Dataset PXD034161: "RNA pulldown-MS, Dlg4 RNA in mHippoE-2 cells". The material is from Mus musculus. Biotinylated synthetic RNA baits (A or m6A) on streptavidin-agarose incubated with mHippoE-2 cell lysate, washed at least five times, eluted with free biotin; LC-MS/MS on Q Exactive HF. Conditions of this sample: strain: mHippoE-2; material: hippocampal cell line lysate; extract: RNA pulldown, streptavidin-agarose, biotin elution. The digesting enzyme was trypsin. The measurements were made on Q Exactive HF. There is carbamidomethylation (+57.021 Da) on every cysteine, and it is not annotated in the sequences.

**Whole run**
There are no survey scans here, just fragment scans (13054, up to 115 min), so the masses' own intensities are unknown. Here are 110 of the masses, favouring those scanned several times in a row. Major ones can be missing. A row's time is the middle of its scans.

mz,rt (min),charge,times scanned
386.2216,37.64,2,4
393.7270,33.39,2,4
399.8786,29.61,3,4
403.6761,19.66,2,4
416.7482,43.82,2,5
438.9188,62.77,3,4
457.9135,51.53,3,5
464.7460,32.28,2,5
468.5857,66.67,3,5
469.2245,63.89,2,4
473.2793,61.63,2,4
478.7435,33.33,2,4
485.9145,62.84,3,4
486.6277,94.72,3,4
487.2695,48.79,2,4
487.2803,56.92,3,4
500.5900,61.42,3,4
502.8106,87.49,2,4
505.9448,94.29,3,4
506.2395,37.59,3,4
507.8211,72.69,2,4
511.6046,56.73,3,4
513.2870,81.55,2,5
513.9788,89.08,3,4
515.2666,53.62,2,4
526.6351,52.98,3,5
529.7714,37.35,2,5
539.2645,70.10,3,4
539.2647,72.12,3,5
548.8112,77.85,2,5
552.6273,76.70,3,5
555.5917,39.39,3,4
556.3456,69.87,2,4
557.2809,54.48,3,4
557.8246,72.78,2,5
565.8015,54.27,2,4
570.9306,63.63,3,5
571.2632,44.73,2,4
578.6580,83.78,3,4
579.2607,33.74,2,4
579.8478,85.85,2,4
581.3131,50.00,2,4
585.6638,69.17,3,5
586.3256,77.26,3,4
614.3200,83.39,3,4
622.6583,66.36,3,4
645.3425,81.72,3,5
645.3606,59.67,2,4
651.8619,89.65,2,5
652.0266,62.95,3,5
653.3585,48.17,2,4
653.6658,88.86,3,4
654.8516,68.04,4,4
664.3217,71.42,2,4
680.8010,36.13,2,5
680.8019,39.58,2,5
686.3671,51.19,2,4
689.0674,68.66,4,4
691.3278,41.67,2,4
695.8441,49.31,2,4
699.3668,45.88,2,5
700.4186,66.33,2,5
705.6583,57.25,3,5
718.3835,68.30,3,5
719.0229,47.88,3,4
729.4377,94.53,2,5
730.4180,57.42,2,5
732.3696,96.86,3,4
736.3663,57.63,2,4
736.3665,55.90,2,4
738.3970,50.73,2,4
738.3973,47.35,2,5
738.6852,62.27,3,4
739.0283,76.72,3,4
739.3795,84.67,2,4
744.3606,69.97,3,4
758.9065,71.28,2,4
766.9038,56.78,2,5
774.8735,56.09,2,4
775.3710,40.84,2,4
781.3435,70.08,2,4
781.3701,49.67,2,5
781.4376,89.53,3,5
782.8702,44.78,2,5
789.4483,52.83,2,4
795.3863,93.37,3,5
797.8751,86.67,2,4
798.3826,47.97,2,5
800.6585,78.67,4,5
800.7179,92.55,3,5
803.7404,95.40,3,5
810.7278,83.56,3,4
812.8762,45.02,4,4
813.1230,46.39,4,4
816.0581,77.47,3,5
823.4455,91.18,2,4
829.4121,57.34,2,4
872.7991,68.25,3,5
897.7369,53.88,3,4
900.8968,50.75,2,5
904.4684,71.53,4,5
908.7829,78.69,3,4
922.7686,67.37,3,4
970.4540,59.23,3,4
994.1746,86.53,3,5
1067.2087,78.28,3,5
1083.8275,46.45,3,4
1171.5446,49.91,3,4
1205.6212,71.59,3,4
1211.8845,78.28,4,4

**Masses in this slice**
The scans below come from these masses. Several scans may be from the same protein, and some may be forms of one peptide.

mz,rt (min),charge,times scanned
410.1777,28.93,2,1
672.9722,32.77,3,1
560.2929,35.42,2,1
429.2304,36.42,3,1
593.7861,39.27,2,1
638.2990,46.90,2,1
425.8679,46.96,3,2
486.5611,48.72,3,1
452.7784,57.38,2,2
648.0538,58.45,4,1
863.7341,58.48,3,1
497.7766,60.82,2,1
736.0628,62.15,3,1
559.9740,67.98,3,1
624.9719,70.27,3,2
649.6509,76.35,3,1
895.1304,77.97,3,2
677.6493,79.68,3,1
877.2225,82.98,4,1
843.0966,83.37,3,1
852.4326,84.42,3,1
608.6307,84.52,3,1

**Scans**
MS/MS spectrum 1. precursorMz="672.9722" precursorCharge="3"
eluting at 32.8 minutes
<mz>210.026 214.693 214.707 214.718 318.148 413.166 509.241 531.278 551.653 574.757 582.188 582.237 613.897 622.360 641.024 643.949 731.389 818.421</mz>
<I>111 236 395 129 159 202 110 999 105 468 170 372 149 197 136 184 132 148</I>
Ions assigned:
y5: 531.278
y7 +SI: 731.389
y8 +S: 818.421
b3 +M[Oxidation]AV: 318.148
Potential peptides: {"M[Oxidation]AVTSSSGGSSGSSSSIPSAEK": "uncertain"}
Source protein: Myosin phosphatase Rho-interacting protein (Mprip, P97434), if the peptide is right

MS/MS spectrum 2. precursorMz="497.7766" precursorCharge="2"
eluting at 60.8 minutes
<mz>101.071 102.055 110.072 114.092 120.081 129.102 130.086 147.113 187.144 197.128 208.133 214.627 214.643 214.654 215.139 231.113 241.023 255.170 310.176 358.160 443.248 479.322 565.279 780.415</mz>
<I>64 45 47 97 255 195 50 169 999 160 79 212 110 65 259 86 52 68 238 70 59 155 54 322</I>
Ions assigned:
y1 +K: 147.113
y2 +Y: 310.176
y6: 780.415
b2 +TL: 215.139
y1-H2O: 129.102
y1-NH3: 130.086
b2-H2O: 197.128
a2: 187.144
int(LED): 358.160
E immonium: 102.055
Potential peptides: {"TLEDLIYK": "probable"}
Source protein: CST complex subunit CTC1 (Ctc1, Q5SUQ9)

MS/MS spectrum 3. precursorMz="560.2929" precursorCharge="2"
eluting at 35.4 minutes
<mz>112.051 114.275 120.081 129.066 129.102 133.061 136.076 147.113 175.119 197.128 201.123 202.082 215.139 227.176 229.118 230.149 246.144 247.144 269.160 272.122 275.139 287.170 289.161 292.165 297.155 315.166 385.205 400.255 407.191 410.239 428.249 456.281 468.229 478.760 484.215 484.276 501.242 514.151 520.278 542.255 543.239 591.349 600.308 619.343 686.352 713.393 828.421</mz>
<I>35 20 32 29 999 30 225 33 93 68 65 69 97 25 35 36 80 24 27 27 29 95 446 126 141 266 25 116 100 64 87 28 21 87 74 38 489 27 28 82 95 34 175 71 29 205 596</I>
Ions assigned:
y1 +R: 175.119
y2 +N: 289.161
y4 +PD: 501.242
y5 +V: 600.308
y6 +L: 713.393
y7 +D: 828.421
y8 2+ +K: 478.760
b2 +YK: 292.165
b3 +D: 407.191
b4 +L: 520.278
b5 +V: 619.343
y4-NH3: 484.215
b2-NH3: 275.139
a5: 591.349
int(VP): 197.128
int(DL-CO): 201.123
int(DL): 229.118
int(KDLV): 456.281
Y immonium: 136.076
Potential peptides: {"YKDLVPDNR": "secure"}
Source protein: RNA transcription, translation and transport factor protein (RTRAF, Q9CQE8)

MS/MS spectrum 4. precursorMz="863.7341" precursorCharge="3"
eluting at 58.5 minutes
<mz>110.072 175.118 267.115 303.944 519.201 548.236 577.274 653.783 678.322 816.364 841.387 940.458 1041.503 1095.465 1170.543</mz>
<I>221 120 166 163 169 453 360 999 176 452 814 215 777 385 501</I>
Ions assigned:
y1 +R: 175.118
y4 +LCE: 577.274
y5 +T: 678.322
y6 +Y: 841.387
y7 +V: 940.458
y8 +T: 1041.503
y9 +E: 1170.543
b4: 519.201
b9: 1095.465
b9 2+: 548.236
b11 2+ +PN: 653.783
b14-H2O 2+: 816.364
a2: 267.115
H immonium: 110.072
Potential peptides: {"MYSHPLHNDPNLETVYTLCER": "secure"}
Source protein: Exosome RNA helicase MTR4 (Mtrex, Q9CZU3)

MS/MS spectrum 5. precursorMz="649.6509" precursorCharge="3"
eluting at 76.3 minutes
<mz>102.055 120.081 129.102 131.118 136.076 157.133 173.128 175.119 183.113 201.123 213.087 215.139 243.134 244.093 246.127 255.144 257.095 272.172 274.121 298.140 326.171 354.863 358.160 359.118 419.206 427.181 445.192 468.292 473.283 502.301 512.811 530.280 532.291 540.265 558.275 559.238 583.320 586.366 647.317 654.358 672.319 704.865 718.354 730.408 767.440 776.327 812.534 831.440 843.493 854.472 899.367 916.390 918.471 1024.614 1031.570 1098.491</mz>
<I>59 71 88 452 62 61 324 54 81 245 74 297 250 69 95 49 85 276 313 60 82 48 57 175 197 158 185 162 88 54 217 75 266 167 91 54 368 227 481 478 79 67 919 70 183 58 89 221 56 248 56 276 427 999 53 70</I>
Ions assigned:
y1 +R: 175.119
y2 +P: 272.172
y3 +M[Oxidation]: 419.206
y4 +L: 532.291
y5 +D: 647.317
y6 +A: 718.354
y7 +L: 831.440
y8 +S: 918.471
b2 +IE: 243.134
b3 +D: 358.160
b4 +S: 445.192
b5 +I: 558.275
b6 +N: 672.319
b8 +ED: 916.390
y2-NH3: 255.144
y4-CH4SO: 468.292
y5-CH4SO: 583.320
y6-CH4SO: 654.358
y7-CH4SO: 767.440
y8-CH4SO: 854.472
b4-H2O: 427.181
b5-H2O: 540.265
b8-NH3: 899.367
b10-H2O: 1098.491
a2: 215.139
a5: 530.280
int(SI-CO): 173.128
int(SI-H2O): 183.113
int(SI): 201.123
int(NE): 244.093
int(NED): 359.118
E immonium: 102.055
Potential peptides: {"IEDSINEDLSLADLM[Oxidation]PR": "secure"}
Source protein: Exosome RNA helicase MTR4 (Mtrex, Q9CZU3)
Another precursor seems to contribute: LCPDLLLAQVR, charge 2, m/z 649.37; its peaks: b2 274.121, y4 473.283, y5 586.366, y7 812.534, y9 1024.614

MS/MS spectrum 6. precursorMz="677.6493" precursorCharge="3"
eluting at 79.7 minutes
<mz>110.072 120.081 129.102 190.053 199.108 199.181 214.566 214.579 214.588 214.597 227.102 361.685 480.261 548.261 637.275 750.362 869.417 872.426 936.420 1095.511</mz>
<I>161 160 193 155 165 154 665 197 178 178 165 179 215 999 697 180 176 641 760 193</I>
Ions assigned:
y3 +WFK: 480.261
y6 +EIM[Oxidation]: 869.417
y8 +PE: 1095.511
y8 2+: 548.261
b5: 637.275
b6 +I: 750.362
b8 +AD: 936.420
y1-H2O: 129.102
b8-CH4SO: 872.426
int(PE-CO): 199.108
int(PE): 227.102
F immonium: 120.081
Potential peptides: {"M[Oxidation]REFGIADPEEIM[Oxidation]WFK": "probable"}
Source protein: Peroxisomal acyl-coenzyme A oxidase 1 (Acox1, Q9R0H0)

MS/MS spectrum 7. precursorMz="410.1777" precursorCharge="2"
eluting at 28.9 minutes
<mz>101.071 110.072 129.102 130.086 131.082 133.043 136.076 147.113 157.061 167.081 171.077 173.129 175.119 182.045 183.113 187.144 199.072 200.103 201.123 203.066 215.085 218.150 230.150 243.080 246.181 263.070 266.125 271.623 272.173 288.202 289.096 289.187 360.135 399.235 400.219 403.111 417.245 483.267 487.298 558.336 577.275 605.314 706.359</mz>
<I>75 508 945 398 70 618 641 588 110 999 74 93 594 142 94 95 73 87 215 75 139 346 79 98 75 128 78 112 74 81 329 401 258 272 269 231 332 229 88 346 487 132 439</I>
Ions assigned:
y1 +K: 147.113
y2 +A: 218.150
y3 +A: 289.187
y4 +Q: 417.245
y5 +C: 577.275
b2 +[Gln->pyro-Glu]-QM: 243.080
b3 +C: 403.111
y1-H2O: 129.102
y1-NH3: 130.086
y2-NH3: 201.123
y4-H2O: 399.235
y4-NH3: 400.219
a2: 215.085
int(CQA): 360.135
Q immonium: 101.071
C(cam) immonium: 133.043
Potential peptides: {"[Gln->pyro-Glu]-QMCQAAK": "secure"}
Source protein: Exosome RNA helicase MTR4 (Mtrex, Q9CZU3)

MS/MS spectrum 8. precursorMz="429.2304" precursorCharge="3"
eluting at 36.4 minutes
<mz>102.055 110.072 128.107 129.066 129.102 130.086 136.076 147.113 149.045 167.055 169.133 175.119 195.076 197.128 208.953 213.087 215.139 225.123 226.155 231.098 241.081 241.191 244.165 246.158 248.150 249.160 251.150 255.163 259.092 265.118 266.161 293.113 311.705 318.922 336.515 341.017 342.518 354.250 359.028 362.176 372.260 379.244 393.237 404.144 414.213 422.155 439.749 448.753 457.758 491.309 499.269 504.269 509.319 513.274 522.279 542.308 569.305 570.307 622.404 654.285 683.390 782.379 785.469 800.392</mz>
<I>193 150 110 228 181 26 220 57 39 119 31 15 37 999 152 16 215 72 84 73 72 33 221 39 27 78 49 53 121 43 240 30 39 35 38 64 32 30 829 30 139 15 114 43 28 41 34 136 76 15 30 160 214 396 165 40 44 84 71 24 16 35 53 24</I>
Ions assigned:
y1 +K: 147.113
y2 +P: 244.165
y3 +K: 372.260
y4 +H: 509.319
y4 2+: 255.163
y5 +I: 622.404
y5 2+: 311.705
y6 +Y: 785.469
y6 2+: 393.237
y7 2+ +E: 457.758
y8 2+ +E: 522.279
y1-H2O: 129.102
y1-NH3: 130.086
y2-H2O: 226.155
y3-H2O: 354.250
y4-H2O: 491.309
y7-H2O 2+: 448.753
y8-H2O 2+: 513.274
y9-NH3 2+: 570.307
b2-H2O: 225.123
a1: 102.055
a2: 215.139
int(IHK): 379.244
int(EEY-H2O): 404.144
int(YIH): 414.213
int(EEY): 422.155
int(YIHK): 542.308
H immonium: 110.072
Y immonium: 136.076
Potential peptides: {"EIEEYIHKPK": "secure"}
Source protein: Exosome RNA helicase MTR4 (Mtrex, Q9CZU3)

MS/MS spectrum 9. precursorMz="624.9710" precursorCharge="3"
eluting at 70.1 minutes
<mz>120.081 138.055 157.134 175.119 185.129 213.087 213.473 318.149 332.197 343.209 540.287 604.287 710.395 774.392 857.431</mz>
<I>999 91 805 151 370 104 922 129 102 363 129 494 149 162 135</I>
Ions assigned:
y1 +R: 175.119
y3 +PA: 343.209
y5 +NM[Oxidation]: 604.287
y7 +GI: 774.392
b2 +AL: 185.129
b3 +F: 332.197
y5-CH4SO: 540.287
y7-CH4SO: 710.395
y8-CH4SO: 857.431
a2: 157.134
int(M[Oxidation]GI): 318.149
F immonium: 120.081
Potential peptides: {"ALFATETFAM[Oxidation]GINM[Oxidation]PAR": "probable"}
Source protein: Exosome RNA helicase MTR4 (Mtrex, Q9CZU3)

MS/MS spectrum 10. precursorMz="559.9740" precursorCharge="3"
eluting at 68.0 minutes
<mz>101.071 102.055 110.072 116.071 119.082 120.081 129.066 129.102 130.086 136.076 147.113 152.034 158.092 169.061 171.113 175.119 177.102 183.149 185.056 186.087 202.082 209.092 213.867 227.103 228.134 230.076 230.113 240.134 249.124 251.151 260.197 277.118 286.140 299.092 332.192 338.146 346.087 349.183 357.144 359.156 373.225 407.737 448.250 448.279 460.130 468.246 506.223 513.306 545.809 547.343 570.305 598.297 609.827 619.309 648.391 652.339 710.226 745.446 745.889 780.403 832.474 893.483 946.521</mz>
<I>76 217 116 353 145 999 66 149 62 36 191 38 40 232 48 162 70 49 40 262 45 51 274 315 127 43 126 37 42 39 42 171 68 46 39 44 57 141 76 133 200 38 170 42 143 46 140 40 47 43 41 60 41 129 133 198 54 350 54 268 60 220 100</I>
Ions assigned:
y1 +K: 147.113
y2 +I: 260.197
y4 +TS: 448.279
y5 +V: 547.343
y6 +T: 648.391
y7 +P: 745.446
y7 2+: 373.225
y8 +S: 832.474
y9 +N: 946.521
b2 +TQ: 230.113
b3 +E: 359.156
b4 +F: 506.223
b5 +I: 619.309
y1-H2O: 129.102
y1-NH3: 130.086
y8-H2O 2+: 407.737
int(SPT): 286.140
Q immonium: 101.071
E immonium: 102.055
F immonium: 120.081
Potential peptides: {"TQEFILNSPTVTSIK": "secure"}
Source protein: Peroxisomal acyl-coenzyme A oxidase 1 (Acox1, Q9R0H0)

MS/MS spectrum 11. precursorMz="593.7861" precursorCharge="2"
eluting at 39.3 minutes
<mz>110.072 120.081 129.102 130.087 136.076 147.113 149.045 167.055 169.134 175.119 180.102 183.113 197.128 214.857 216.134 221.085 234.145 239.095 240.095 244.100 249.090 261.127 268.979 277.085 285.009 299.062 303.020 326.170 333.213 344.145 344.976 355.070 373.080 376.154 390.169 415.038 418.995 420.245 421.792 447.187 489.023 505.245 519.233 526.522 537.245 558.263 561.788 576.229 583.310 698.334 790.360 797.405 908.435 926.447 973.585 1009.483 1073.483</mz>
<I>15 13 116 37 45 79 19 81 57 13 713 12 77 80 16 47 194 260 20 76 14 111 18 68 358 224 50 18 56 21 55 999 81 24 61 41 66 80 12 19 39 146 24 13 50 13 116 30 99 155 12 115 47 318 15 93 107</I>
Ions assigned:
y1 +K: 147.113
y2 +S: 234.145
y3 +V: 333.213
y4 +S: 420.245
y5 +Y: 583.310
y6 +D: 698.334
y7 +V: 797.405
y8 +E: 926.447
y9 +M[Oxidation]: 1073.483
y9 2+: 537.245
b2 +IM[Oxidation]: 261.127
b3 +E: 390.169
y1-H2O: 129.102
y1-NH3: 130.087
y2-H2O: 216.134
y8-H2O: 908.435
y9-CH4SO: 1009.483
y9-CH4SO 2+: 505.245
b2-CH4SO: 197.128
b3-CH4SO: 326.170
b7-CH4SO: 790.360
p-CH4SO 2+: 561.788
int(EVD): 344.145
int(M[Oxidation]EV): 376.154
Y immonium: 136.076
Potential peptides: {"IM[Oxidation]EVDYSVSK": "secure"}
Source protein: Insulin-like growth factor 2 mRNA-binding protein 2 (Igf2bp2, Q5SF07)

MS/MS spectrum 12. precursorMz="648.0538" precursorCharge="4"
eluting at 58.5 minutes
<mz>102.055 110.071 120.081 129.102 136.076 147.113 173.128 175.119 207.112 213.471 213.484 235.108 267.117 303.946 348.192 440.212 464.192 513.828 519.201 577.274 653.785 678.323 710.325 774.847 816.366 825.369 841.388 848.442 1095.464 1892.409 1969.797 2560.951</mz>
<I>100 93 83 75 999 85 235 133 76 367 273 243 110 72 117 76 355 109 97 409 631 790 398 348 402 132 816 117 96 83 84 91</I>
Same neutral mass as scan 4, at another charge and at about the same time. The peaks in common include scan 4's b4, b9, b11 2+, y1, y4, y5 and y6.
Ions assigned:
y1 +R: 175.119
y3 +CE: 464.192
y4 +L: 577.274
y5 +T: 678.323
y6 +Y: 841.388
b4: 519.201
b9: 1095.464
b11 2+ +PN: 653.785
b12 2+ +L: 710.325
b13 2+ +E: 774.847
b14 2+ +T: 825.369
b14-H2O 2+: 816.366
a2: 267.117
int(DPNL): 440.212
E immonium: 102.055
H immonium: 110.071
Y immonium: 136.076
Potential peptides: {"MYSHPLHNDPNLETVYTLCER": "secure"}
Source protein: Exosome RNA helicase MTR4 (Mtrex, Q9CZU3)

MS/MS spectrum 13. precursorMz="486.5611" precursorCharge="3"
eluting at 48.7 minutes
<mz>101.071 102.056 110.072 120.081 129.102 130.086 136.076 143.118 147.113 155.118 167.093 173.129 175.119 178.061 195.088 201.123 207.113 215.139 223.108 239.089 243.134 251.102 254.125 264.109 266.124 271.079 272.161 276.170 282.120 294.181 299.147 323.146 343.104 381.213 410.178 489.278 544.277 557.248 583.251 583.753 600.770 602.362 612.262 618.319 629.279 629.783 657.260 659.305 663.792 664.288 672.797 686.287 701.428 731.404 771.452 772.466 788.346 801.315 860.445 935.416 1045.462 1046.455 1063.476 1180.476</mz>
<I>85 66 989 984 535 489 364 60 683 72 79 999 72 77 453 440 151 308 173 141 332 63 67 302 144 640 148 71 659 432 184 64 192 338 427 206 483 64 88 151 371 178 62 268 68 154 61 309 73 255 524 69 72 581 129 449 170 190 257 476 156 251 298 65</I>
Ions assigned:
y1 +K: 147.113
y2 +F: 294.181
y3 +S: 381.213
y4 +Y: 544.277
y5 +D: 659.305
y6 +E: 788.346
y7 +F: 935.416
y8 +Q: 1063.476
y9 2+ +H: 600.770
y10 2+ +G: 629.279
y11 2+ +S: 672.797
b2 +LS: 201.123
y1-H2O: 129.102
y1-NH3: 130.086
y2-H2O: 276.170
y8-H2O: 1045.462
y8-NH3: 1046.455
y11-H2O 2+: 663.792
y11-NH3 2+: 664.288
a2: 173.129
int(GH-CO): 167.093
int(GH): 195.088
int(YS-CO): 223.108
int(YS): 251.102
int(SGH-H2O): 264.109
int(HQ): 266.124
int(SGH): 282.120
int(GHQ): 323.146
int(SGHQ): 410.178
Q immonium: 101.071
E immonium: 102.056
H immonium: 110.072
F immonium: 120.081
Y immonium: 136.076
Potential peptides: {"LSGHQFEDYSFK": "secure"}
Source protein: Insulin-like growth factor 2 mRNA-binding protein 2 (Igf2bp2, Q5SF07)

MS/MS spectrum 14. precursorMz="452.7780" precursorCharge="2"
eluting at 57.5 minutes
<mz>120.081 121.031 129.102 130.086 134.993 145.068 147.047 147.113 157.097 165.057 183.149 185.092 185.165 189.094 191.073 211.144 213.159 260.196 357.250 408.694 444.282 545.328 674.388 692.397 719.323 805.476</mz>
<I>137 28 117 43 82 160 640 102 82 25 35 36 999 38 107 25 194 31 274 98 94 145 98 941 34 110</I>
Ions assigned:
y1 +K: 147.113
y2 +I: 260.196
y3 +P: 357.250
y4 +S: 444.282
y5 +T: 545.328
y6 +F: 692.397
y7 +I: 805.476
b2 +VI: 213.159
y1-H2O: 129.102
y1-NH3: 130.086
y6-H2O: 674.388
a2: 185.165
int(SP-CO): 157.097
int(PI-CO): 183.149
int(SP): 185.092
int(PI): 211.144
F immonium: 120.081
Potential peptides: {"VIFTSPIK": "secure"}
Source protein: Exosome RNA helicase MTR4 (Mtrex, Q9CZU3)

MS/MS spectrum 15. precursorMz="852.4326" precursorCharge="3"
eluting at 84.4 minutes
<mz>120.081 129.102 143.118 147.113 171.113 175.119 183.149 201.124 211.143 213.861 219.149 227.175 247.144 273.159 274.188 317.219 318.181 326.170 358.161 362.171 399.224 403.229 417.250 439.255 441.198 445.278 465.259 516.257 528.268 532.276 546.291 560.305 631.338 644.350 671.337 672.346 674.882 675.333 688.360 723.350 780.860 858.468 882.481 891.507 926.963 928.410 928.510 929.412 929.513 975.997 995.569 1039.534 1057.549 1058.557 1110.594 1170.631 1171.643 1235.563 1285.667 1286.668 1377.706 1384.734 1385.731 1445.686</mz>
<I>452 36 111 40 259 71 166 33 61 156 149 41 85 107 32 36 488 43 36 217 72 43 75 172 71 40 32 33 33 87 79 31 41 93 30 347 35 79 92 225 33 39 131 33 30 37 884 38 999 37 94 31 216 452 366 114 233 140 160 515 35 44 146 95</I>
Ions assigned:
y1 +K: 147.113
y3 +GL: 317.219
y4 +Q: 445.278
y5 +D: 560.305
y6 +Q: 688.360
y8 +GI: 858.468
y11 +DDM[Oxidation]: 1235.563
y13 +PI: 1445.686
y13 2+: 723.350
y14 2+ +D: 780.860
b4: 516.257
b6 +GV: 672.346
b8 +PL: 882.481
b9 +L: 995.569
b10 +D: 1110.594
y1-H2O: 129.102
y6-NH3: 671.337
a6: 644.350
int(LDP): 326.170
int(PLLD): 439.255
int(DPID): 441.198
F immonium: 120.081
Potential peptides: {"RFPDGVPLLDPIDDM[Oxidation]GIQDQGLK": "secure"}
Source protein: Exosome RNA helicase MTR4 (Mtrex, Q9CZU3)
Another precursor seems to contribute: AVFVDLEPTVIDEVR, charge 2, m/z 851.46; its peaks: b2 171.113, y1 175.119, y2 274.188, b3 318.181, y3 403.229, b4 417.250, b5 532.276, y5 631.338, y8 928.510, y9 1057.549, y10 1170.631, y11 1285.667, y12 1384.734

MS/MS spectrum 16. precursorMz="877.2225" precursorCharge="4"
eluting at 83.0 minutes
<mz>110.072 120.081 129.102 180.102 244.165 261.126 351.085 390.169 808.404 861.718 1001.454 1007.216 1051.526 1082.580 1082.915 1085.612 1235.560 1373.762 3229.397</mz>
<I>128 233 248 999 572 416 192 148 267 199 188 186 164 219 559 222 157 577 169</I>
Ions assigned:
y2 +PK: 244.165
y13: 1373.762
y29 3+: 1082.580
b2 +LM[Oxidation]: 261.126
b3 +E: 390.169
y1-H2O: 129.102
H immonium: 110.072
y29 3+ isotope: 1082.915
Potential peptides: {"LM[Oxidation]EVNENILHQPSLLQEKPSTEGYIAVVLPK": "uncertain"}
Source protein: Protein Abitram (Abitram, Q80ZQ9), if the peptide is right

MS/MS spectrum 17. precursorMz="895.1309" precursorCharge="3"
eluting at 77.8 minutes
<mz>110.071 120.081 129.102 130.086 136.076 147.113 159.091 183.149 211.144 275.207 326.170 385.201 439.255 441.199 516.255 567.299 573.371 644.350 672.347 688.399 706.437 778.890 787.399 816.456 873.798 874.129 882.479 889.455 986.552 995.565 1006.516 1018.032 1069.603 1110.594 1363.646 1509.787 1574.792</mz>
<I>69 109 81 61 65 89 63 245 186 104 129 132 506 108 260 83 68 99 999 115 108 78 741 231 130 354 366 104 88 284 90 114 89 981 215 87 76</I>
Compared with scan 15, this peptide measures about 128.09 Da heavier. Recurring here: scan 15's b4, b6, b8, b9, b10 and y1. Moved by the same mass: that scan's y4 to 573.371 (y5 here), y5 to 688.399 (y6 here), y6 to 816.456 (y7 here), y8 to 986.552 (y9 here), y11 to 1363.646 (y12 here).
Ions assigned:
y1 +K: 147.113
y2 +K: 275.207
y5 +QGL: 573.371
y6 +D: 688.399
y7 +Q: 816.456
y9 +GI: 986.552
y10 2+ +M[Oxidation]: 567.299
y12 +DD: 1363.646
y14 2+ +PI: 787.399
y18 2+: 1006.516
b4: 516.255
b6 +GV: 672.347
b7 2+ +P: 385.201
b8 +L: 882.479
b9 +L: 995.565
b10 +D: 1110.594
y1-H2O: 129.102
y1-NH3: 130.086
y10-CH4SO: 1069.603
y14-CH4SO: 1509.787
y14-NH3 2+: 778.890
a6: 644.350
p-CH4SO 3+: 873.798
p-NH3 3+: 889.455
int(PL-CO): 183.149
int(PL): 211.144
int(LDP): 326.170
int(PLLD): 439.255
int(DPID): 441.199
F immonium: 120.081
p-CH4SO 3+ isotope: 874.129
Potential peptides: {"RFPDGVPLLDPIDDM[Oxidation]GIQDQGLKK": "secure"}
Source protein: Exosome RNA helicase MTR4 (Mtrex, Q9CZU3)

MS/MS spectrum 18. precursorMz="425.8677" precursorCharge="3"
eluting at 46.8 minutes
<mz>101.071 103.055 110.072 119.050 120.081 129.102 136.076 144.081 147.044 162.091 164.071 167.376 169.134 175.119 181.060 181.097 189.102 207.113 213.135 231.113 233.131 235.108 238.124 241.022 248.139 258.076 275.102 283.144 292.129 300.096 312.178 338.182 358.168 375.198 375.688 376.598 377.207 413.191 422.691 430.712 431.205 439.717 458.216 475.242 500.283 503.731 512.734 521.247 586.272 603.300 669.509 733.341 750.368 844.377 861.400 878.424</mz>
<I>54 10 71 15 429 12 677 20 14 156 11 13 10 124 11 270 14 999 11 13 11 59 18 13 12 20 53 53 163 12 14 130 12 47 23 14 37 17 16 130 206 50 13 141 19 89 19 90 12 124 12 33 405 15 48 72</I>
Ions assigned:
y1 +R: 175.119
y2 +Y: 338.182
y3 +H: 475.242
y3 2+: 238.124
y4 +Q: 603.300
y5 +F: 750.368
y5 2+: 375.688
y6 +Q: 878.424
y6 2+: 439.717
y7 2+ +Y: 521.247
b2 +SF: 235.108
y3-NH3: 458.216
y4-NH3: 586.272
y5-NH3: 733.341
y6-NH3: 861.400
y6-NH3 2+: 431.205
y7-NH3 2+: 512.734
a2: 207.113
int(YQ): 292.129
int(FQH): 413.191
Q immonium: 101.071
H immonium: 110.072
F immonium: 120.081
Y immonium: 136.076
Potential peptides: {"SFYQFQHYR": "secure"}
Source protein: Exosome RNA helicase MTR4 (Mtrex, Q9CZU3)

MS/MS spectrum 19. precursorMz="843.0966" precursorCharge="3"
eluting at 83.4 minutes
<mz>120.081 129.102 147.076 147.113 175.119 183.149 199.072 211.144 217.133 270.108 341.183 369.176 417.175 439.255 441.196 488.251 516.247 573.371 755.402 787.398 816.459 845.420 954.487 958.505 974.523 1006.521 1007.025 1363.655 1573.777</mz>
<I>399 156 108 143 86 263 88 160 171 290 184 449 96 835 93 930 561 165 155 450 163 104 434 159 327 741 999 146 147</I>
Against scan 17, the neutral mass is about 156.10 Da lighter. Shared peaks include scan 17's y1, y5, y7, y12, y14 2+ and y18 2+. Moved by the same mass: that scan's b6 to 516.247 (b5 here), b10 to 954.487 (b9 here).
Ions assigned:
y1 +K: 147.113
y5: 573.371
y7 +QD: 816.459
y12: 1363.655
y14 +PI: 1573.777
y14 2+: 787.398
y18 2+: 1006.521
b4: 417.175
b5 +V: 516.247
b9: 954.487
y1-H2O: 129.102
y14-CH4SO 2+: 755.402
y18-CH4SO 2+: 974.523
a2: 217.133
a5: 488.251
int(PL-CO): 183.149
int(PL): 211.144
int(PDG): 270.108
int(PDGV): 369.176
int(PLLD): 439.255
int(DPID): 441.196
F immonium: 120.081
y18 2+ isotope: 1007.025
Potential peptides: {"FPDGVPLLDPIDDM[Oxidation]GIQDQGLKK": "probable"}
Source protein: Exosome RNA helicase MTR4 (Mtrex, Q9CZU3)

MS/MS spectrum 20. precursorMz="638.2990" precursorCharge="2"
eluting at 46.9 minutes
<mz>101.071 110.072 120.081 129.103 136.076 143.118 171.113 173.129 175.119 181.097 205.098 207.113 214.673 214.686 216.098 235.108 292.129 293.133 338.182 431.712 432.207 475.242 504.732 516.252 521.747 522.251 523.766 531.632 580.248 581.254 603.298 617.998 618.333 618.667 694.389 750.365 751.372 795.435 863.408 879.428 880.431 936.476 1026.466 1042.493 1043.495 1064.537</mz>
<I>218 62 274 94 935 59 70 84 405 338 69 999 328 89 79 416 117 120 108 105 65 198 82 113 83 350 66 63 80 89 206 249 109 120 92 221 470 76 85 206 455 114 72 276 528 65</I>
The same neutral mass as scan 18, in a different charge state and at about the same time. Shared peaks include that scan's b2, y1, y2, y3, y4 and y5.
Ions assigned:
y1 +R: 175.119
y2 +Y: 338.182
y3 +H: 475.242
y4 +Q: 603.298
y5 +F: 750.365
b2 +SF: 235.108
a2: 207.113
int(YQ): 292.129
Q immonium: 101.071
H immonium: 110.072
F immonium: 120.081
Y immonium: 136.076
Potential peptides: {"SFYQFQHYR": "secure"}
Source protein: Exosome RNA helicase MTR4 (Mtrex, Q9CZU3)

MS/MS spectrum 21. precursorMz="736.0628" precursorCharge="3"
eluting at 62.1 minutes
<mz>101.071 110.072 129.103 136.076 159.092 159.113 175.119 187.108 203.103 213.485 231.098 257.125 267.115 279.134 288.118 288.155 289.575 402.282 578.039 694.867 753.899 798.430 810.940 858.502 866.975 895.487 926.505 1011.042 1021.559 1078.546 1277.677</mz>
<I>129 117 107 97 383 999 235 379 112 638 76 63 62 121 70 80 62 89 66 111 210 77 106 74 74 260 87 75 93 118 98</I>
Ions assigned:
y1 +R: 175.119
y3 +VK: 402.282
y7: 858.502
y8 +Y: 1021.559
y10 +QQ: 1277.677
y12 2+ +TQ: 753.899
y14 2+ +LL: 866.975
y15 2+ +G: 895.487
b2 +SV: 187.108
b3 +T: 288.155
y11-NH3 2+: 694.867
a2: 159.113
int(TE-CO): 203.103
int(TE): 231.098
int(QQ): 257.125
int(TEG): 288.118
Q immonium: 101.071
Y immonium: 136.076
Potential peptides: {"SVTEGLLTQQQYEEVVVKR": "secure"}
Source protein: Protein Abitram (Abitram, Q80ZQ9)

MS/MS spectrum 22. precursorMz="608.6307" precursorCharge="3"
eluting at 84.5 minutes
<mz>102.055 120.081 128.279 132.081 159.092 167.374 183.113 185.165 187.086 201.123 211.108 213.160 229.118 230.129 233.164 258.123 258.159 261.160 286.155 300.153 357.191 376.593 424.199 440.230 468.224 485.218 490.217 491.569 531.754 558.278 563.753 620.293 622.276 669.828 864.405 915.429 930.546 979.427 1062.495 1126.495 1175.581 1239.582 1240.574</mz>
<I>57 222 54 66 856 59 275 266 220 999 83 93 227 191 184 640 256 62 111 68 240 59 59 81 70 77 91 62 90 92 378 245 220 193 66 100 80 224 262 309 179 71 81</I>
Ions assigned:
y3 +YM[Oxidation]R: 485.218
y4 +H: 622.276
y6 +EI: 864.405
y7 +D: 979.427
y7 2+: 490.217
y8 +F: 1126.495
y8 2+: 563.753
y9 +I: 1239.582
y9 2+: 620.293
y10 2+ +V: 669.828
b2 +EV: 229.118
b3 +A: 300.153
y4-CH4SO: 558.278
y7-CH4SO: 915.429
y8-CH4SO: 1062.495
y8-CH4SO 2+: 531.754
y9-CH4SO: 1175.581
b2-H2O: 211.108
b4-H2O: 468.224
a1: 102.055
a2: 201.123
int(VI-CO): 185.165
int(VI): 213.160
int(AW-CO): 230.129
int(IF-CO): 233.164
int(AW): 258.123
int(WV-CO): 258.159
int(IF): 261.160
int(WV): 286.155
int(VAW): 357.191
F immonium: 120.081
W immonium: 159.092
y9 isotope: 1240.574
Potential peptides: {"EVAWVIFDEIHYM[Oxidation]R": "secure"}
Source protein: Exosome RNA helicase MTR4 (Mtrex, Q9CZU3)

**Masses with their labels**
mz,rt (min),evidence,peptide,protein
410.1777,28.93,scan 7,[Gln->pyro-Glu]-QMCQAAK,Mtrex
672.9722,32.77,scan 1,M[Oxidation]AVTSSSGGSSGSSSSIPSAEK (uncertain),"Mprip, if the peptide is right"
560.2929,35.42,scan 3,YKDLVPDNR,RTRAF
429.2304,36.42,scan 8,EIEEYIHKPK,Mtrex
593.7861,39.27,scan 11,IM[Oxidation]EVDYSVSK,Igf2bp2
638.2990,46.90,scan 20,SFYQFQHYR,Mtrex
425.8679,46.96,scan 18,SFYQFQHYR,Mtrex
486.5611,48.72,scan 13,LSGHQFEDYSFK,Igf2bp2
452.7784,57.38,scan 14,VIFTSPIK,Mtrex
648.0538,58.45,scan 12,MYSHPLHNDPNLETVYTLCER,Mtrex
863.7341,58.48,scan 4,MYSHPLHNDPNLETVYTLCER,Mtrex
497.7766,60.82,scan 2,TLEDLIYK,Ctc1
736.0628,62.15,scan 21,SVTEGLLTQQQYEEVVVKR,Abitram
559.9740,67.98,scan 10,TQEFILNSPTVTSIK,Acox1
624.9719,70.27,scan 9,ALFATETFAM[Oxidation]GINM[Oxidation]PAR,Mtrex
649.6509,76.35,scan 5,IEDSINEDLSLADLM[Oxidation]PR,Mtrex
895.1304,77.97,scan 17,RFPDGVPLLDPIDDM[Oxidation]GIQDQGLKK,Mtrex
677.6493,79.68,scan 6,M[Oxidation]REFGIADPEEIM[Oxidation]WFK,Acox1
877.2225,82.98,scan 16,LM[Oxidation]EVNENILHQPSLLQEKPSTEGYIAVVLPK (uncertain),"Abitram, if the peptide is right"
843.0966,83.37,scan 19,FPDGVPLLDPIDDM[Oxidation]GIQDQGLKK,Mtrex
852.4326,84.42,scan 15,RFPDGVPLLDPIDDM[Oxidation]GIQDQGLK,Mtrex
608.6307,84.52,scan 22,EVAWVIFDEIHYM[Oxidation]R,Mtrex

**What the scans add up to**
- Scans 4, 5, 7, 8, 9, 12, 14, 15, 17, 18, 19, 20 and 22: 11 peptides of Exosome RNA helicase MTR4 (Mtrex, Q9CZU3). These scans cover residues 80-96, 183-190, 243-256, 476-492, 586-594, 637-646, 767-790, 802-822 and 1004-1010 of its 1040 residues.
- Scans 6 and 10: 2 peptides of Peroxisomal acyl-coenzyme A oxidase 1 (Acox1, Q9R0H0). These scans cover residues 74-89 and 160-174 of its 661 residues.
- Scans 11 and 13: 2 peptides of Insulin-like growth factor 2 mRNA-binding protein 2 (Igf2bp2, Q5SF07). These scans cover residues 68-77 and 140-151 of its 592 residues.